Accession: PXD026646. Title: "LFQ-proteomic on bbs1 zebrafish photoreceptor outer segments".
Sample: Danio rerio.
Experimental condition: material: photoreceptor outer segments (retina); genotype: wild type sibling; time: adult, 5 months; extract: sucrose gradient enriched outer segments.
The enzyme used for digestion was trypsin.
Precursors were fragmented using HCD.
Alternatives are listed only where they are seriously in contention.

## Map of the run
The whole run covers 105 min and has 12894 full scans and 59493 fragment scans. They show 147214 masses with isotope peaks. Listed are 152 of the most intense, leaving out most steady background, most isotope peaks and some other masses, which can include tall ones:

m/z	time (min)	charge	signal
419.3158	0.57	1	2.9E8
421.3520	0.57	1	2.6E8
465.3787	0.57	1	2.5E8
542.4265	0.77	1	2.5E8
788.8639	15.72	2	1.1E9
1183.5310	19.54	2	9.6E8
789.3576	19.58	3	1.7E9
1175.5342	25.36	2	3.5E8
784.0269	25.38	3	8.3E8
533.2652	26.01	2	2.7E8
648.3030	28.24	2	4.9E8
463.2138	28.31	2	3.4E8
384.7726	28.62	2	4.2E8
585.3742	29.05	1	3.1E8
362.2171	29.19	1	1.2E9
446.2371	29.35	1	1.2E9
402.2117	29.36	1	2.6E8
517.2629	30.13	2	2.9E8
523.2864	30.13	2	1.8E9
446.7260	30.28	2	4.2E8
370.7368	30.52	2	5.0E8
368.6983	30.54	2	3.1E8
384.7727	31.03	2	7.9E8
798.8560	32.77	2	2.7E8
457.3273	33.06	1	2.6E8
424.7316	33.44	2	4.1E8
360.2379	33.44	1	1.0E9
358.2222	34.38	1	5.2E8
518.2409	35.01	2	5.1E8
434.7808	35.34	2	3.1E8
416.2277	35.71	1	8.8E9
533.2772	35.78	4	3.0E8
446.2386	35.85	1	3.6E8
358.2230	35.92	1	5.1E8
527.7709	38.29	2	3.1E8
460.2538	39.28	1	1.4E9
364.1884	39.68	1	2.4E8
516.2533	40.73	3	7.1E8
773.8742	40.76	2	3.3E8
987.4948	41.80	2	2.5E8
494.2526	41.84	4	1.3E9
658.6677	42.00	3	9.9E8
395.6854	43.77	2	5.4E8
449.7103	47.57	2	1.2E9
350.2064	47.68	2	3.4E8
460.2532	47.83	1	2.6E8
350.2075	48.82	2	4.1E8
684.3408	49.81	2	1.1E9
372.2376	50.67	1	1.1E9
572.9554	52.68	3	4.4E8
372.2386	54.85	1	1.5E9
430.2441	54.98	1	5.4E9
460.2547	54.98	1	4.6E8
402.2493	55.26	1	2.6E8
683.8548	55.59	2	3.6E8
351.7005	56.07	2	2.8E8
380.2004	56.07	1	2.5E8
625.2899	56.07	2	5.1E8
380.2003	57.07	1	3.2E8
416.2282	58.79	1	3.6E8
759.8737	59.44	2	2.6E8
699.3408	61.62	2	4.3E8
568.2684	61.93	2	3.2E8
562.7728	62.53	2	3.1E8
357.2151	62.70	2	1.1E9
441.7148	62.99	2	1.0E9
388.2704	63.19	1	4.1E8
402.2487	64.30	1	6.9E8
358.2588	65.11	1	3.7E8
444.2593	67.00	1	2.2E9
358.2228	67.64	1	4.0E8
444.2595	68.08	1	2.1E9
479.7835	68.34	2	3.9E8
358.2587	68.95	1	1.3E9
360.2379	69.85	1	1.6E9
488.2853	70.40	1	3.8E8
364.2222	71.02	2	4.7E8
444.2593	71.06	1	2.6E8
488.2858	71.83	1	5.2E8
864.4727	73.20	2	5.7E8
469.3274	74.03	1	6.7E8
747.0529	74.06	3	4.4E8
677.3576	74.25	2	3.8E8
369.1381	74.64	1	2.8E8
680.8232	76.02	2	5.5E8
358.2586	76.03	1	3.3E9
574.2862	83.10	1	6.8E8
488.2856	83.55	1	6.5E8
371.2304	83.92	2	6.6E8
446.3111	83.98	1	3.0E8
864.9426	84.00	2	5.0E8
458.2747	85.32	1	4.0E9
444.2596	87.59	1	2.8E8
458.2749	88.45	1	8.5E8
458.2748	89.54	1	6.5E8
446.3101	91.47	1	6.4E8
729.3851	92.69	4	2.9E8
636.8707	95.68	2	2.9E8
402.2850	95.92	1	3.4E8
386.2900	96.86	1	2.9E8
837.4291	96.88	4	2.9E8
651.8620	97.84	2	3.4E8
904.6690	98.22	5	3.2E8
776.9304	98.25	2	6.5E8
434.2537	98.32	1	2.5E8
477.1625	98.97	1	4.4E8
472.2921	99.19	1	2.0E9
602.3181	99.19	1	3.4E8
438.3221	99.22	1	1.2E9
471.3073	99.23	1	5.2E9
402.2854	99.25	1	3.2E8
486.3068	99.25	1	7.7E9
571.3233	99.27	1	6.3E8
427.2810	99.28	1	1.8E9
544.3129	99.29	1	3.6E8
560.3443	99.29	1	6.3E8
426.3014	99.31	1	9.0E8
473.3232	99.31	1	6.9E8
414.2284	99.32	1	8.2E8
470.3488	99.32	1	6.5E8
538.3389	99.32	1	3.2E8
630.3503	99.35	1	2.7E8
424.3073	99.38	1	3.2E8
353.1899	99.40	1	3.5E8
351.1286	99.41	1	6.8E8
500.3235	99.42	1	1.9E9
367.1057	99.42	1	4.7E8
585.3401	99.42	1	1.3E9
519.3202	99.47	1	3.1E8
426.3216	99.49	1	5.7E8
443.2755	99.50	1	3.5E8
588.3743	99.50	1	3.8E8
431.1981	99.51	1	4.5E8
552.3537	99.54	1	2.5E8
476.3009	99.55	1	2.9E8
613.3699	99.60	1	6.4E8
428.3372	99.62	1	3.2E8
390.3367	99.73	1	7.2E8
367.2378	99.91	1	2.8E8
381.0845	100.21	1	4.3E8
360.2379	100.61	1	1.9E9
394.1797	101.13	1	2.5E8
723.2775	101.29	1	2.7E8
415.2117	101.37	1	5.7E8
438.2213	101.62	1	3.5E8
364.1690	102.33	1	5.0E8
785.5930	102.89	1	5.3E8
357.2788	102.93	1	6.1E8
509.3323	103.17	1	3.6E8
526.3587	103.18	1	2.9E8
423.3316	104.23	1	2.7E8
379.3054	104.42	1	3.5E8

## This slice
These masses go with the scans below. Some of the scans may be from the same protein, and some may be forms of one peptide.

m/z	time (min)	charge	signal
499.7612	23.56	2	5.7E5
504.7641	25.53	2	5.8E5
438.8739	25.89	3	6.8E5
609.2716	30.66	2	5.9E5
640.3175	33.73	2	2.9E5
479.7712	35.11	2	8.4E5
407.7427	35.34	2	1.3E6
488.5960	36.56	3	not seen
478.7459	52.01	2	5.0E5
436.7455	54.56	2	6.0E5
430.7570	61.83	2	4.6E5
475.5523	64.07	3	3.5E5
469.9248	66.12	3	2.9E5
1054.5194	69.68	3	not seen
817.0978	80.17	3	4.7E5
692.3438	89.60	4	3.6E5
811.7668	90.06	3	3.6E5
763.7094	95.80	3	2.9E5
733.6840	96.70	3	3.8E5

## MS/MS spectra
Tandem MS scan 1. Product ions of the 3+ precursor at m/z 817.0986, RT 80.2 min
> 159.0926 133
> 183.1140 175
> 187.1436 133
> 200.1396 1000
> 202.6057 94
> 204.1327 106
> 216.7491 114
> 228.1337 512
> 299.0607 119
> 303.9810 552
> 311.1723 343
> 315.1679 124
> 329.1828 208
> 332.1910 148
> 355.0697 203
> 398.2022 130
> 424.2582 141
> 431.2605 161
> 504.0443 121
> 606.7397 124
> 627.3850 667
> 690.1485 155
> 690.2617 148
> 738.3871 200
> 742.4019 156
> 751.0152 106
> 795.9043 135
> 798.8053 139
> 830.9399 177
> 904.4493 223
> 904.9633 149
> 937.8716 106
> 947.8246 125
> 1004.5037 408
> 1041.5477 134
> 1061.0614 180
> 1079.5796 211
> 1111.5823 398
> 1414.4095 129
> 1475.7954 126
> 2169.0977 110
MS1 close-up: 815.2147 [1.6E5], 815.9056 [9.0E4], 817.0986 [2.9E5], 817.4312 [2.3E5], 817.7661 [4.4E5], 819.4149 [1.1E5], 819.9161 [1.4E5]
Peak assignments: y2 +GK = 204.1327, y3 +Q = 332.1910, y4 +V = 431.2605, y6 +PV = 627.3850, y7 +D = 742.4019, y10 +EAV = 1041.5477, y14 = 1475.7954, y14²⁺ = 738.3871, y16²⁺ +AN = 830.9399, y17²⁺ +M(ox) = 904.4493, y19²⁺ +SL = 1004.5037, y20²⁺ +L = 1061.0614, y21²⁺ +T = 1111.5823, b2 +NI = 228.1337, b3 +T = 329.1828, y3-NH3 = 315.1679, y21-CH4SO²⁺ = 1079.5796, b3-H2O = 311.1723, b4-H2O = 424.2582, b15-H2O²⁺ = 795.9043, a2 = 200.1396
Candidates: {"NITLSLM(ox)ANPSHLEAVDPVVQGK": 0.99}

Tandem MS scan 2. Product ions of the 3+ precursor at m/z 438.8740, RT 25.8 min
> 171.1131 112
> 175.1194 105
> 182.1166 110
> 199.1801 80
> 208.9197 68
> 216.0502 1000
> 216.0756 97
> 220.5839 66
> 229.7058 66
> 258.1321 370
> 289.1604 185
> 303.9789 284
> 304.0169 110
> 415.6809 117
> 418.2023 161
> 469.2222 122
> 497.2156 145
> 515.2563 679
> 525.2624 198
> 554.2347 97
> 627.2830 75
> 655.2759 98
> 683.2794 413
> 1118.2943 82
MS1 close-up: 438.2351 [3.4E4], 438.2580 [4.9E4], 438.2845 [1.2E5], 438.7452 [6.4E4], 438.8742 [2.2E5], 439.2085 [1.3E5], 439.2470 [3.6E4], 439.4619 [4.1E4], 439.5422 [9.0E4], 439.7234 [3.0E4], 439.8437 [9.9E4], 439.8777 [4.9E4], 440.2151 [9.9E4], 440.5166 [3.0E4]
Peak assignments: y1 +R = 175.1194, y2 +N = 289.1604, y3 +E = 418.2023, y4 +P = 515.2563, y4²⁺ = 258.1321, y8²⁺ = 469.2222, b4-H2O = 497.2156, b5-H2O = 554.2347, b6-H2O = 683.2794
Candidates: {"ETFHGEVPENR": 0.99}

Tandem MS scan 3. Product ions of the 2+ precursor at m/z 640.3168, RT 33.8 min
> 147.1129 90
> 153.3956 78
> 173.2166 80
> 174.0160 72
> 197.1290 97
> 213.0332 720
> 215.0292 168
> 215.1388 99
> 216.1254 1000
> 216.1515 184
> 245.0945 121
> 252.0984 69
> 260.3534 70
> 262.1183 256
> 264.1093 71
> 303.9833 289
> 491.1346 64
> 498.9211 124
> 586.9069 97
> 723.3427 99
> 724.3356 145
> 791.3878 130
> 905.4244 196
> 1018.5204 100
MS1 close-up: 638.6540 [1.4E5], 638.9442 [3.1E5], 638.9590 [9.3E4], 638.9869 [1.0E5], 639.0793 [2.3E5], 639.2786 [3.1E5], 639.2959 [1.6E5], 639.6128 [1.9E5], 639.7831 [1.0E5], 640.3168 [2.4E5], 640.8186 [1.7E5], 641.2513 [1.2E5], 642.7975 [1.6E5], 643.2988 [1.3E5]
Peak assignments: y1 +K = 147.1129, y7 = 791.3878, y9 +LN = 1018.5204, b2 +FN = 262.1183, b8 = 905.4244, b2-NH3 = 245.0945
Candidates: {"FNLNNSSQVEK": 0.90}

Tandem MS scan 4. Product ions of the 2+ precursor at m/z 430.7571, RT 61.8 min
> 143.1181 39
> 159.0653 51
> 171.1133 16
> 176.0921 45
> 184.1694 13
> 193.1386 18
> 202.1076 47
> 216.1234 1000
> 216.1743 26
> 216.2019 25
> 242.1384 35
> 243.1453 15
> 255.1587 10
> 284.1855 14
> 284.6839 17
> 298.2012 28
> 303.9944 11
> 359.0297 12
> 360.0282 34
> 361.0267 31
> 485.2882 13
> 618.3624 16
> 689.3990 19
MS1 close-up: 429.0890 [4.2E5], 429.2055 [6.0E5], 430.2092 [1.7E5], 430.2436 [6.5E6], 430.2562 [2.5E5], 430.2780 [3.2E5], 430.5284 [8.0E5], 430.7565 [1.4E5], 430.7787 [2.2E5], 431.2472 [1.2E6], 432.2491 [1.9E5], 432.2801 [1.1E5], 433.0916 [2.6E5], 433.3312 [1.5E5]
Peak assignments: y5 = 618.3624, y6 +A = 689.3990, b2 +GI = 171.1133, a2 = 143.1181
Candidates: {"GIAPNFLK isolated at M+1": 0.50}

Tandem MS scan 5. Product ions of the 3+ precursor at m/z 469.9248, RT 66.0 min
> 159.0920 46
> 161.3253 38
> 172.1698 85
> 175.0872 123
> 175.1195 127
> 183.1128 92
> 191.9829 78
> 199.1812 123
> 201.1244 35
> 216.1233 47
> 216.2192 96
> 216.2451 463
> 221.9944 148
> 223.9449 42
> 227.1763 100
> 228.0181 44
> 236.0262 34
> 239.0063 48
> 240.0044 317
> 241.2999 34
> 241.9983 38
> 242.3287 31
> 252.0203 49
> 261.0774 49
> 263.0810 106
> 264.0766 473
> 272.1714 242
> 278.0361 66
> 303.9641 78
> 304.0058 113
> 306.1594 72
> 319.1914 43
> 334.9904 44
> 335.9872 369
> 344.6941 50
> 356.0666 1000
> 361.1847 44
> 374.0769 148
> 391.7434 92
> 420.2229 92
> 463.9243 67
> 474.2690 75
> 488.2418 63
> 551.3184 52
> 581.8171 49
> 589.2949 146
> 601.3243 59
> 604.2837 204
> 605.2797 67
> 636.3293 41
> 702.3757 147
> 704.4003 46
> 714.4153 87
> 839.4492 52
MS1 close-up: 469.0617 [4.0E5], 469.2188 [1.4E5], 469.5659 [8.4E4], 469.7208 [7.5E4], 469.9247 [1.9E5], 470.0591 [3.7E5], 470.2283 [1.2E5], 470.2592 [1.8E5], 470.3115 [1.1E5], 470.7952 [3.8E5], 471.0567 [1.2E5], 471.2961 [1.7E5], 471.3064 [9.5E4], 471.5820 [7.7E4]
Peak assignments: y1 +R = 175.1195, y3 +AD = 361.1847, y4 +I = 474.2690, y5 +D = 589.2949, y6 +I = 702.3757, y7 +H = 839.4492, y7²⁺ = 420.2229, y10-H2O²⁺ = 581.8171, b5-H2O = 551.3184, b6-H2O²⁺ = 344.6941, parent-H2O³⁺ = 463.9243
Candidates: {"QVEVIHIDIADR": 0.90}

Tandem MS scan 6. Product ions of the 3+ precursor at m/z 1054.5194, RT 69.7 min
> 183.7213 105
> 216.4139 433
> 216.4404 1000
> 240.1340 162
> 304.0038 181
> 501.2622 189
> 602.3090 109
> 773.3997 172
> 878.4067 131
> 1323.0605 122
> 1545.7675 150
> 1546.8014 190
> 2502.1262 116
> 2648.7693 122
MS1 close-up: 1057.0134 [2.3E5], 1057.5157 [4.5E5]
Peak assignments: y4 = 501.2622, y5 +T = 602.3090, y13 = 1545.7675, y13²⁺ = 773.3997, b7 = 878.4067, internal APA = 240.1340
Candidates: {"FVQM(ox)LNEPEAEAPAAPQTNYIQVTPQEK isolated at M+2": 0.60}

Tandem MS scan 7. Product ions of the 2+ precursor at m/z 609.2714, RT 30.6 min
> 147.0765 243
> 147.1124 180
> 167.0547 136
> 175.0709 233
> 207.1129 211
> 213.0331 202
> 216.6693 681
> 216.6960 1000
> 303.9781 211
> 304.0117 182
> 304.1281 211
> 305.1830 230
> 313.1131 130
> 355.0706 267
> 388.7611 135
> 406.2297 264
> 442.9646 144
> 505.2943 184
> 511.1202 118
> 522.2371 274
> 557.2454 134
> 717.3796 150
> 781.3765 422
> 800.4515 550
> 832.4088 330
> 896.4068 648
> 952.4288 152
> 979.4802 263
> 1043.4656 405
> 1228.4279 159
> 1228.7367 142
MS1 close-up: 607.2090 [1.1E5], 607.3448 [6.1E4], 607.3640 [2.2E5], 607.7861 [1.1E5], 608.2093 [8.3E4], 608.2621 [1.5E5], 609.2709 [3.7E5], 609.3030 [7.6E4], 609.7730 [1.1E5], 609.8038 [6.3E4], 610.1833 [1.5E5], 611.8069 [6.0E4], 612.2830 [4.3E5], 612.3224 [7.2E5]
Peak assignments: y1 +K = 147.1124, y3 +GT = 305.1830, y4 +T = 406.2297, y5 +V = 505.2943, y7 +EM(ox) = 781.3765, y8 +D = 896.4068, y9 +F = 1043.4656, y9²⁺ = 522.2371, b2 +SS = 175.0709, y7-CH4SO = 717.3796, y10-NH3²⁺ = 557.2454, b3-H2O = 304.1281, a2 = 147.0765
Candidates: {"SSFDEM(ox)VTGTK": 0.99}

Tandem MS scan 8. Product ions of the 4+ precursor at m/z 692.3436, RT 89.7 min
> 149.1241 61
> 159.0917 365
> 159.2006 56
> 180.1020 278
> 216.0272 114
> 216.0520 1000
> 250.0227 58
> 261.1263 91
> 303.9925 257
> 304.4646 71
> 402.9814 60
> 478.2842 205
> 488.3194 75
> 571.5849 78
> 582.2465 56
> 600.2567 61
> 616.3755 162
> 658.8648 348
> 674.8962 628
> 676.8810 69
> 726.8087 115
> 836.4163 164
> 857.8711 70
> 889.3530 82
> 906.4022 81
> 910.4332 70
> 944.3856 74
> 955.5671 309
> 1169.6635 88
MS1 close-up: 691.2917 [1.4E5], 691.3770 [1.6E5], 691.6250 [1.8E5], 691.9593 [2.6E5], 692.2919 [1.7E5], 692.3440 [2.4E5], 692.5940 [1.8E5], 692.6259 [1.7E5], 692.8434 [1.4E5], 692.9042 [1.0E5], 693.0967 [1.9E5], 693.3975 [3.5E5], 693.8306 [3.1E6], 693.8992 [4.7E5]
Peak assignments: y4 = 488.3194, y5 +Q = 616.3755, y8 +PEI = 955.5671, y8²⁺ = 478.2842, y10 +DV = 1169.6635, b2 +LM(ox) = 261.1263, b15³⁺ = 571.5849, b16²⁺ +V = 906.4022
Candidates: {"LM(ox)FSSLDHNNDGHIDVPEIQLSLR": 0.90}

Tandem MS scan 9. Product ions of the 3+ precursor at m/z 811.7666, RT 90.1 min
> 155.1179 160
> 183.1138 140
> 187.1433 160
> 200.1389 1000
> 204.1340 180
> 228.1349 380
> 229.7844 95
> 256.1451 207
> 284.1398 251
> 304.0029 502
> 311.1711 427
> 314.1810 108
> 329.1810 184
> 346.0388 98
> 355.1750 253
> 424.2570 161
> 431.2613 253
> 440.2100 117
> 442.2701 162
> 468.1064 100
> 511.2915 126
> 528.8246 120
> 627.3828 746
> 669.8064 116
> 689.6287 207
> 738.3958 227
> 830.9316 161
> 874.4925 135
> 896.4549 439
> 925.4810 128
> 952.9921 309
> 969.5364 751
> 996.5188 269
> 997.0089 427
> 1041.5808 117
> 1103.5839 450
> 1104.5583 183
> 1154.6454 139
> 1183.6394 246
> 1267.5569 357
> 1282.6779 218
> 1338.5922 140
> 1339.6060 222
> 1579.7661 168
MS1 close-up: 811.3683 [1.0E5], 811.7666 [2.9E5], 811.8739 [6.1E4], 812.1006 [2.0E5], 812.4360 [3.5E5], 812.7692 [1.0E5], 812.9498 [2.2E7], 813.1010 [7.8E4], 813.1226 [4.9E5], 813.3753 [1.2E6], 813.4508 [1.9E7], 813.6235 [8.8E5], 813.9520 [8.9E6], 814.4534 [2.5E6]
Relative to scan 1, the neutral mass is about 16.00 Da lighter. The peaks in common include that scan's b2, b3, y2, y4, y6, y14²⁺ and y16²⁺. Shifted by that mass, divided by the ion's charge: scan 1's y17²⁺ to 896.4549, y19²⁺ to 996.5188, y21²⁺ to 1103.5839.
Peak assignments: y2 +GK = 204.1340, y4 +VQ = 431.2613, y6 +PV = 627.3828, y11 = 1154.6454, y14²⁺ +PSH = 738.3958, y16²⁺ +AN = 830.9316, y17²⁺ +M = 896.4549, y18²⁺ +L = 952.9921, y19²⁺ +S = 996.5188, y21²⁺ +TL = 1103.5839, b2 +NI = 228.1349, b3 +T = 329.1810, b4 +L = 442.2701, y3-H2O = 314.1810, b3-H2O = 311.1711, b4-H2O = 424.2570, b5-H2O = 511.2915, a2 = 200.1389
Candidates: {"NITLSLMANPSHLEAVDPVVQGK": 0.99}

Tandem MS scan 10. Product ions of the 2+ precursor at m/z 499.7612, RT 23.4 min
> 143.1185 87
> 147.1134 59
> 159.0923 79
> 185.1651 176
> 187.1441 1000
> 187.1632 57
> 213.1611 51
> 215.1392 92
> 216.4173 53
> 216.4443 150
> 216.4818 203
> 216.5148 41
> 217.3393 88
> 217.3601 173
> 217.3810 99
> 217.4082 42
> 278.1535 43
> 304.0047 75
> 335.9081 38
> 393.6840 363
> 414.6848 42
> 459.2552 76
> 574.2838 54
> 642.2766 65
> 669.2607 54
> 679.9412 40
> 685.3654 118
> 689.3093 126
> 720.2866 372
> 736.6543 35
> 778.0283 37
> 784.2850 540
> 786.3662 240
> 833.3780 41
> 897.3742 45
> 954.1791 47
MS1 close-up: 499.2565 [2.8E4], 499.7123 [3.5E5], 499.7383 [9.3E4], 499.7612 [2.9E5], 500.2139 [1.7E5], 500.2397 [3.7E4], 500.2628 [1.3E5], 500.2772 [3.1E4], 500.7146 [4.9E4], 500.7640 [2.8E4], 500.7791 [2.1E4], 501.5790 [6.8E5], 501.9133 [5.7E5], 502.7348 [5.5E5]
Peak assignments: y1 +K = 147.1134, y5 = 459.2552, y6 +D = 574.2838, y7 +D = 689.3093, y8 +P = 786.3662, y8²⁺ = 393.6840, b2 +VI = 213.1611, a2 = 185.1651
Candidates: {"VIPDDGPASK": 0.99}

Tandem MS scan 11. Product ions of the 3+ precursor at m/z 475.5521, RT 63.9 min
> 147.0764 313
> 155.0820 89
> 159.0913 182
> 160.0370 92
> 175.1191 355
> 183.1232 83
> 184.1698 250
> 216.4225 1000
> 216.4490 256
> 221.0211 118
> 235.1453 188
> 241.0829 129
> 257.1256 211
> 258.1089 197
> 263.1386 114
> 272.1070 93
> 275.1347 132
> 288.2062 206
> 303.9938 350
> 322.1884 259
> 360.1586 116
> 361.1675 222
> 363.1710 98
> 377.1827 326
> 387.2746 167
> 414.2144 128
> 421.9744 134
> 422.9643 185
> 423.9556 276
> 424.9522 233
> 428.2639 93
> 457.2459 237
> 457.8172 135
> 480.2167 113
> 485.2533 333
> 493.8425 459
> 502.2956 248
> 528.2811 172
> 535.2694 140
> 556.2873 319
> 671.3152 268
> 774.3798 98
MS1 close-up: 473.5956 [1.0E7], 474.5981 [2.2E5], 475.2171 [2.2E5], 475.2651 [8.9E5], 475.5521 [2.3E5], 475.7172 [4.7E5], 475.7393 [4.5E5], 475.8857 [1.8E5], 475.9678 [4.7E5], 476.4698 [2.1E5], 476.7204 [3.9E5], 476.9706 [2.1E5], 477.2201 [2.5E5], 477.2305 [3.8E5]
Peak assignments: y1 +R = 175.1191, y2 +F = 322.1884, y3 +Y = 485.2533, y4 +A = 556.2873, y5 +D = 671.3152, b4 = 480.2167, imm(W) = 159.0913
Candidates: {"NVHESWDAYFR isolated at M+1": 0.99}

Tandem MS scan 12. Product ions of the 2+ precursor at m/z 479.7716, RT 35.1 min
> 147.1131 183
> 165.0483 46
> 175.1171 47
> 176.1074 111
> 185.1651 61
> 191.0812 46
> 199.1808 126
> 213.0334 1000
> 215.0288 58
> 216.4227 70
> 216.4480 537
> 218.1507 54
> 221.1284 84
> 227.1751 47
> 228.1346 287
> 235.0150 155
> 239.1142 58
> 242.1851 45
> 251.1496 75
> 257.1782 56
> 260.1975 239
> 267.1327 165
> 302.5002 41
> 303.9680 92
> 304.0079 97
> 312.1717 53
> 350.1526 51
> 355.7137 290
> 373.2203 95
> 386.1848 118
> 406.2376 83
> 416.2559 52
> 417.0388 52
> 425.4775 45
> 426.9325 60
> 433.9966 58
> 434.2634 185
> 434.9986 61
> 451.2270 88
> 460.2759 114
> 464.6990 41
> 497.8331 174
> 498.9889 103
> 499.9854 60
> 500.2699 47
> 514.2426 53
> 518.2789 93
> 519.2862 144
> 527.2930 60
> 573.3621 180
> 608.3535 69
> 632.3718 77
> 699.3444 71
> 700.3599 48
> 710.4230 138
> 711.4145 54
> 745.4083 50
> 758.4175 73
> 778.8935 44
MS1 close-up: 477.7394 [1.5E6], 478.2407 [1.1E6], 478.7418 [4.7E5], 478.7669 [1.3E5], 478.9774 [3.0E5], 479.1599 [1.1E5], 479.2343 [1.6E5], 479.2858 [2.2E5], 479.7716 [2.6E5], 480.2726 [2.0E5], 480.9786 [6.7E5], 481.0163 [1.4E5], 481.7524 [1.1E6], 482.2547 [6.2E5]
Peak assignments: y1 +K = 147.1131, y2 +L = 260.1975, y4 +AE = 460.2759, y5 +L = 573.3621, y6 +H = 710.4230, y6²⁺ = 355.7137, y7²⁺ +T = 406.2376, b3 +FTH = 386.1848, b6 +LAE = 699.3444, y2-H2O = 242.1851, a2 = 221.1284
Candidates: {"FTHLAELK": 0.99}

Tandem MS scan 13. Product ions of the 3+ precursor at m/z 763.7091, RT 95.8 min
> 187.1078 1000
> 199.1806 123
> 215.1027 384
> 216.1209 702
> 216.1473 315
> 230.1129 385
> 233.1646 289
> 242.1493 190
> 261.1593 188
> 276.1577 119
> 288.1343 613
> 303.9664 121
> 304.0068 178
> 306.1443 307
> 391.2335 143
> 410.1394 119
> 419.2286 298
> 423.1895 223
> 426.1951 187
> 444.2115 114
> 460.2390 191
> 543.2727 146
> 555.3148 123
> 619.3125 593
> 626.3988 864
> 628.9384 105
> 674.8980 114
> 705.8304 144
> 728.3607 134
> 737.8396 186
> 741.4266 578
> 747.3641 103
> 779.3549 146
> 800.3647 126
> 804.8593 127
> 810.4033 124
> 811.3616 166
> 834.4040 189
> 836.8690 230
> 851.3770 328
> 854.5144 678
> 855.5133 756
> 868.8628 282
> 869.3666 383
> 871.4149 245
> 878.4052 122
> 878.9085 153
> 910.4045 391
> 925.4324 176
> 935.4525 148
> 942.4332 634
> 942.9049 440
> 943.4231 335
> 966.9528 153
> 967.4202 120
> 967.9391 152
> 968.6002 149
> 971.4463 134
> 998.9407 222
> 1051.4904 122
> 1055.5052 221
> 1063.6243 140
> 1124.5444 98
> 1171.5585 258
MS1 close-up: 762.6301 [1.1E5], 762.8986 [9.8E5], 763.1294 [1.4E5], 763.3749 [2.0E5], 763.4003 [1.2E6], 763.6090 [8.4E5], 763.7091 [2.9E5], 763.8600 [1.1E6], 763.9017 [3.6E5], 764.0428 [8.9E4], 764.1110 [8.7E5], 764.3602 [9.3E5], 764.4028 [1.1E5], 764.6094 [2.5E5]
Peak assignments: no ion series assigned
Candidates: unidentified

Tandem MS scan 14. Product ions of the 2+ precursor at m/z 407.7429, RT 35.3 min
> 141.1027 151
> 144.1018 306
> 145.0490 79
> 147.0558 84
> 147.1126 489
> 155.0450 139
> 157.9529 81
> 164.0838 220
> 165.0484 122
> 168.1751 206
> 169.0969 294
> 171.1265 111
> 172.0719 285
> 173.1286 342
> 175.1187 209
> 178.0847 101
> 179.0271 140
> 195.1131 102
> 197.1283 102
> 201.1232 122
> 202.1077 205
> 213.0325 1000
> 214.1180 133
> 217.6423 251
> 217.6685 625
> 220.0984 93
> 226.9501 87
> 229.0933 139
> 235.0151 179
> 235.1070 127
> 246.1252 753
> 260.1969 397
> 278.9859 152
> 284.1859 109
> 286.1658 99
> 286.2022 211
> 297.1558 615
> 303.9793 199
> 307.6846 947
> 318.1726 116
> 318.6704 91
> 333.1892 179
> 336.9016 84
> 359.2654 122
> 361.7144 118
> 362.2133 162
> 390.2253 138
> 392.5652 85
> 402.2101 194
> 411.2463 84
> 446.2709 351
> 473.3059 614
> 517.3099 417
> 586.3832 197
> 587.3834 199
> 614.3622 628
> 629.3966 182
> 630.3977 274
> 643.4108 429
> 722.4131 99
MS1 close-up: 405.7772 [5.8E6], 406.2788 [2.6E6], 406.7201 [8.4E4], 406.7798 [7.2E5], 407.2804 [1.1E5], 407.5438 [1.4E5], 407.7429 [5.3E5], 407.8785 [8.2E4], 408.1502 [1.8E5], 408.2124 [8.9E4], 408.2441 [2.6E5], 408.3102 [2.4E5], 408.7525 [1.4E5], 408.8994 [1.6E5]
Peak assignments: y1 +K = 147.1126, y2 +L = 260.1969, y3 +V = 359.2654, y4 +N = 473.3059, y6 +GI = 643.4108, b2 +GN = 172.0719, b3 +G = 229.0933, b2-NH3 = 155.0450
Candidates: {"GNGINVLK": 0.90}

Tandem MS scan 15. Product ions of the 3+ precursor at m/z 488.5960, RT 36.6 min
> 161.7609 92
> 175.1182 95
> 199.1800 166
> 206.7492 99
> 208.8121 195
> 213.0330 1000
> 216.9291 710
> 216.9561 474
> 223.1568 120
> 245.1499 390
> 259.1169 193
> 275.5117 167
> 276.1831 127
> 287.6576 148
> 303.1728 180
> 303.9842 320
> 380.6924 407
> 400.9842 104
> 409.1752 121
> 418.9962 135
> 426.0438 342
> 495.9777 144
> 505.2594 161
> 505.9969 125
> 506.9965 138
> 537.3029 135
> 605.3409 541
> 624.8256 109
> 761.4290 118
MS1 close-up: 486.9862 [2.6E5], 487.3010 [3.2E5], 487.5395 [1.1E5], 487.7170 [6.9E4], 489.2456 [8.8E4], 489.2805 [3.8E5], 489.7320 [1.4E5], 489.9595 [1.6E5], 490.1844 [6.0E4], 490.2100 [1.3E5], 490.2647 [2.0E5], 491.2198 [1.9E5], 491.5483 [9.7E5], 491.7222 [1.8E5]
Peak assignments: y1 +R = 175.1182, y5 = 605.3409, y5²⁺ = 303.1728, y7 +GV = 761.4290, b5²⁺ = 287.6576, b7²⁺ +EG = 380.6924, y9-H2O²⁺ = 505.2594, a2 = 223.1568
Candidates: {"HIVSHEGVPGLYR": 0.90}

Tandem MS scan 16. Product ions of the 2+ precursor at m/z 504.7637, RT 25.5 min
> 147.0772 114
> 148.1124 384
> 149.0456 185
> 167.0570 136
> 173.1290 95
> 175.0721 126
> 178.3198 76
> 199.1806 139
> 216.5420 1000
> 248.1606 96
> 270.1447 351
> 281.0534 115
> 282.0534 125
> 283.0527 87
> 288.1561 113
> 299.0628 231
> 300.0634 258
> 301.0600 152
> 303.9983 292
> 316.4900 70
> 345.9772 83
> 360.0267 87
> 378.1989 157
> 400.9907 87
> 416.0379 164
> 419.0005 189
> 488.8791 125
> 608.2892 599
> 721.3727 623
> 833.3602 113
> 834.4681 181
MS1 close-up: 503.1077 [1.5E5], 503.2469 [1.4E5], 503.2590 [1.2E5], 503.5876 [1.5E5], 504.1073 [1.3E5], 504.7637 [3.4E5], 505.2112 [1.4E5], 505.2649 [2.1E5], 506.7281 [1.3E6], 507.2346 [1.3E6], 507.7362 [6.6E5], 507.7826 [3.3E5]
Peak assignments: y4 = 378.1989, y6 +TE = 608.2892, y7 +I = 721.3727, b2 +SS = 175.0721, b3 +I = 288.1561, b3-H2O = 270.1447, a2 = 147.0772
Candidates: {"SSIITESSGK": 0.90}

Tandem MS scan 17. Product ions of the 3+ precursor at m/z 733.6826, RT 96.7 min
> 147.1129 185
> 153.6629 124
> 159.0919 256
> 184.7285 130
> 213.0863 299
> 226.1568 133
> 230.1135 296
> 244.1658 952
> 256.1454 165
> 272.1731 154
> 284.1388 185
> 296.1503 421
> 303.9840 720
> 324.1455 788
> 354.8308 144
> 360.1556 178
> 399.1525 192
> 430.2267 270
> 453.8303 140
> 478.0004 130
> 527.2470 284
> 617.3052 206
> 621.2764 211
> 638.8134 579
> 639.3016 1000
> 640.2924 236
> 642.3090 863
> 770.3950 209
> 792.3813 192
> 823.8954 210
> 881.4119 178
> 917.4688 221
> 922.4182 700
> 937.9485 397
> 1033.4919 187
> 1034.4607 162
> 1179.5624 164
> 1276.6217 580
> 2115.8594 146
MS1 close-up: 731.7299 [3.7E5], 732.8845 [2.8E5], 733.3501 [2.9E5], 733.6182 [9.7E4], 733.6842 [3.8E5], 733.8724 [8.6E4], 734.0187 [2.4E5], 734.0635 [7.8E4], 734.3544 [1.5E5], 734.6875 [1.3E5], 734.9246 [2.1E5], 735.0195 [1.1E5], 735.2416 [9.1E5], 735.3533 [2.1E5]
Peak assignments: y1 +K = 147.1129, y2 +P = 244.1658, y4 +GE = 430.2267, y6 +PD = 642.3090, y7 +K = 770.3950, y8 +F = 917.4688, y10 +DF = 1179.5624, y11 +P = 1276.6217, y11²⁺ = 638.8134, y14²⁺ +SPW = 823.8954, y15²⁺ +D = 881.4119, y16²⁺ +L = 937.9485, b2 +HW = 324.1455, b7 = 922.4182, y2-H2O = 226.1568, y5-H2O = 527.2470, b5-H2O = 621.2764, a2 = 296.1503, internal PD = 213.0863, internal PW-CO = 256.1454, internal PW = 284.1388, internal PDF = 360.1556, internal PDGE = 399.1525, imm(W) = 159.0919
Candidates: {"HWLDSPWPDFFKPDGEPK isolated at M+1": 0.99}

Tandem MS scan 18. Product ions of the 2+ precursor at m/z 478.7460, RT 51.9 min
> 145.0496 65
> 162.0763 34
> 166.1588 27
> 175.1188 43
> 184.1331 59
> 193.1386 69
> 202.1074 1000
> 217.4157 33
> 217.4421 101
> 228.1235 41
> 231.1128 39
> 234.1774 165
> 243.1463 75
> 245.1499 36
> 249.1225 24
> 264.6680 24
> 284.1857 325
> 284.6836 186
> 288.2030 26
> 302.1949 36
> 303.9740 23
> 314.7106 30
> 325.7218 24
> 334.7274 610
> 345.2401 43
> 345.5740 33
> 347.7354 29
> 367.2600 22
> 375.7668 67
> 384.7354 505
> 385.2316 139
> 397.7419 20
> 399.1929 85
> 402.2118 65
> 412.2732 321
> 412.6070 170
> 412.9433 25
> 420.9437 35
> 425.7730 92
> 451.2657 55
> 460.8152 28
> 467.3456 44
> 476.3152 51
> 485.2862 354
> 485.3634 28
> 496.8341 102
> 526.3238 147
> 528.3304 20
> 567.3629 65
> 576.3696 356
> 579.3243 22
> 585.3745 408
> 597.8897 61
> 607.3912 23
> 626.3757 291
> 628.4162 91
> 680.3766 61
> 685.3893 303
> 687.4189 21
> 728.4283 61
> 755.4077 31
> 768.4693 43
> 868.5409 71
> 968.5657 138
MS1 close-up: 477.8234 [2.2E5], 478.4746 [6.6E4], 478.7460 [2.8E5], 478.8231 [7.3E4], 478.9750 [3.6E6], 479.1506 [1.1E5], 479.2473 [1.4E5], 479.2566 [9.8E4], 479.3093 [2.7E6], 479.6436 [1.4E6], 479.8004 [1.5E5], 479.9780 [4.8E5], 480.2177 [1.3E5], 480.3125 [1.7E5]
Peak assignments: y1 +R = 175.1188, y2 +L = 288.2030, y3 +Y = 451.2657, y4 +Q = 579.3243, y5 +T = 680.3766, a2 = 249.1225
Candidates: {"EFTQYLR": 0.80}

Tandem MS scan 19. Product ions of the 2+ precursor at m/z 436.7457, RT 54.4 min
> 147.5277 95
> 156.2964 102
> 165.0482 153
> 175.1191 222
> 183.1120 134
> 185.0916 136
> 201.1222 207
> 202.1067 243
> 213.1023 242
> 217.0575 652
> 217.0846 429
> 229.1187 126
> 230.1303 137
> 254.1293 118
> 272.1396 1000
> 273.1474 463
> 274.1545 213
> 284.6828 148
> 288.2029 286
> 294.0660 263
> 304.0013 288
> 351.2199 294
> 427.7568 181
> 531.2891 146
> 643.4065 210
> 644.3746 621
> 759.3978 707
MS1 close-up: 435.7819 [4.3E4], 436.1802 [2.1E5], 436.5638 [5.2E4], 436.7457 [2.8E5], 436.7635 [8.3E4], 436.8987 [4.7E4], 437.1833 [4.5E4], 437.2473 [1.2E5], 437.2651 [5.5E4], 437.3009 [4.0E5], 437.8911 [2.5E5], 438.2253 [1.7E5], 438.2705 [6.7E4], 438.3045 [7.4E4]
Peak assignments: y1 +R = 175.1191, y2 +L = 288.2029, y4 +NE = 531.2891, y5 +L = 644.3746, y6 +D = 759.3978, b2 +ID = 229.1187, a2 = 201.1222
Candidates: {"IDLNELR": 0.95}

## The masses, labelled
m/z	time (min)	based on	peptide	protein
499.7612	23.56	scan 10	VIPDDGPASK	ogdhl
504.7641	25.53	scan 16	SSIITESSGK	ppp6r2b
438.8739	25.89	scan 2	ETFHGEVPENR	cdh2
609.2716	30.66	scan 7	SSFDEM(ox)VTGTK	ogdhl
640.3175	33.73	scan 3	FNLNNSSQVEK	ppp6r2b
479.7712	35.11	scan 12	FTHLAELK	ogdhl
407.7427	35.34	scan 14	GNGINVLK	slc25a23b (or a close relative)
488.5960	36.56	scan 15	HIVSHEGVPGLYR	slc25a23b
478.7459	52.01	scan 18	EFTQYLR (uncertain)	slc25a23b, if the peptide is right
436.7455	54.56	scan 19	IDLNELR	slc25a23b
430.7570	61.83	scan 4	GIAPNFLK isolated at M+1 (uncertain)	slc25a23b, if the peptide is right
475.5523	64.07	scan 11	NVHESWDAYFR isolated at M+1	ogdhl
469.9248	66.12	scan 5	QVEVIHIDIADR	pitpnaa
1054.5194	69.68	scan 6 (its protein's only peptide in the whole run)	FVQM(ox)LNEPEAEAPAAPQTNYIQVTPQEK isolated at M+2 (uncertain)	rad23ab, if the peptide is right (rests on one peptide)
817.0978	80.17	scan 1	NITLSLM(ox)ANPSHLEAVDPVVQGK	ogdhl
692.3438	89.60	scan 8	LM(ox)FSSLDHNNDGHIDVPEIQLSLR	slc25a23b
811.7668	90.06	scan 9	NITLSLMANPSHLEAVDPVVQGK	ogdhl
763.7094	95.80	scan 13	not assigned	-
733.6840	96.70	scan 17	HWLDSPWPDFFKPDGEPK isolated at M+1	ogdhl

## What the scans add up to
- Scans 1, 7, 9, 10, 11, 12 and 17: 6 peptides of 2-oxoglutarate dehydrogenase-like, mitochondrial (ogdhl, E7FGK9). These scans cover residues 65-75, 351-373, 569-586, 855-865, 869-878 and 984-991 of its 1008 residues.
- Scans 3 and 16: 2 peptides of Serine/threonine-protein phosphatase 6 regulatory subunit 2 isoform X1 (ppp6r2b, A0AC58HWN3). These scans cover residues 5-15 and 795-804 of its 861 residues.
- Scans 8, 14, 15 and 19: 4 peptides of Calcium-binding mitochondrial carrier protein SCaMC-3b (slc25a23b, Q5PNM8). These scans cover residues 46-52, 98-121, 256-263 and 438-450 of its 481 residues. 1 of the peptides could also come from a close relative. Scans 4 and 18 may belong here too.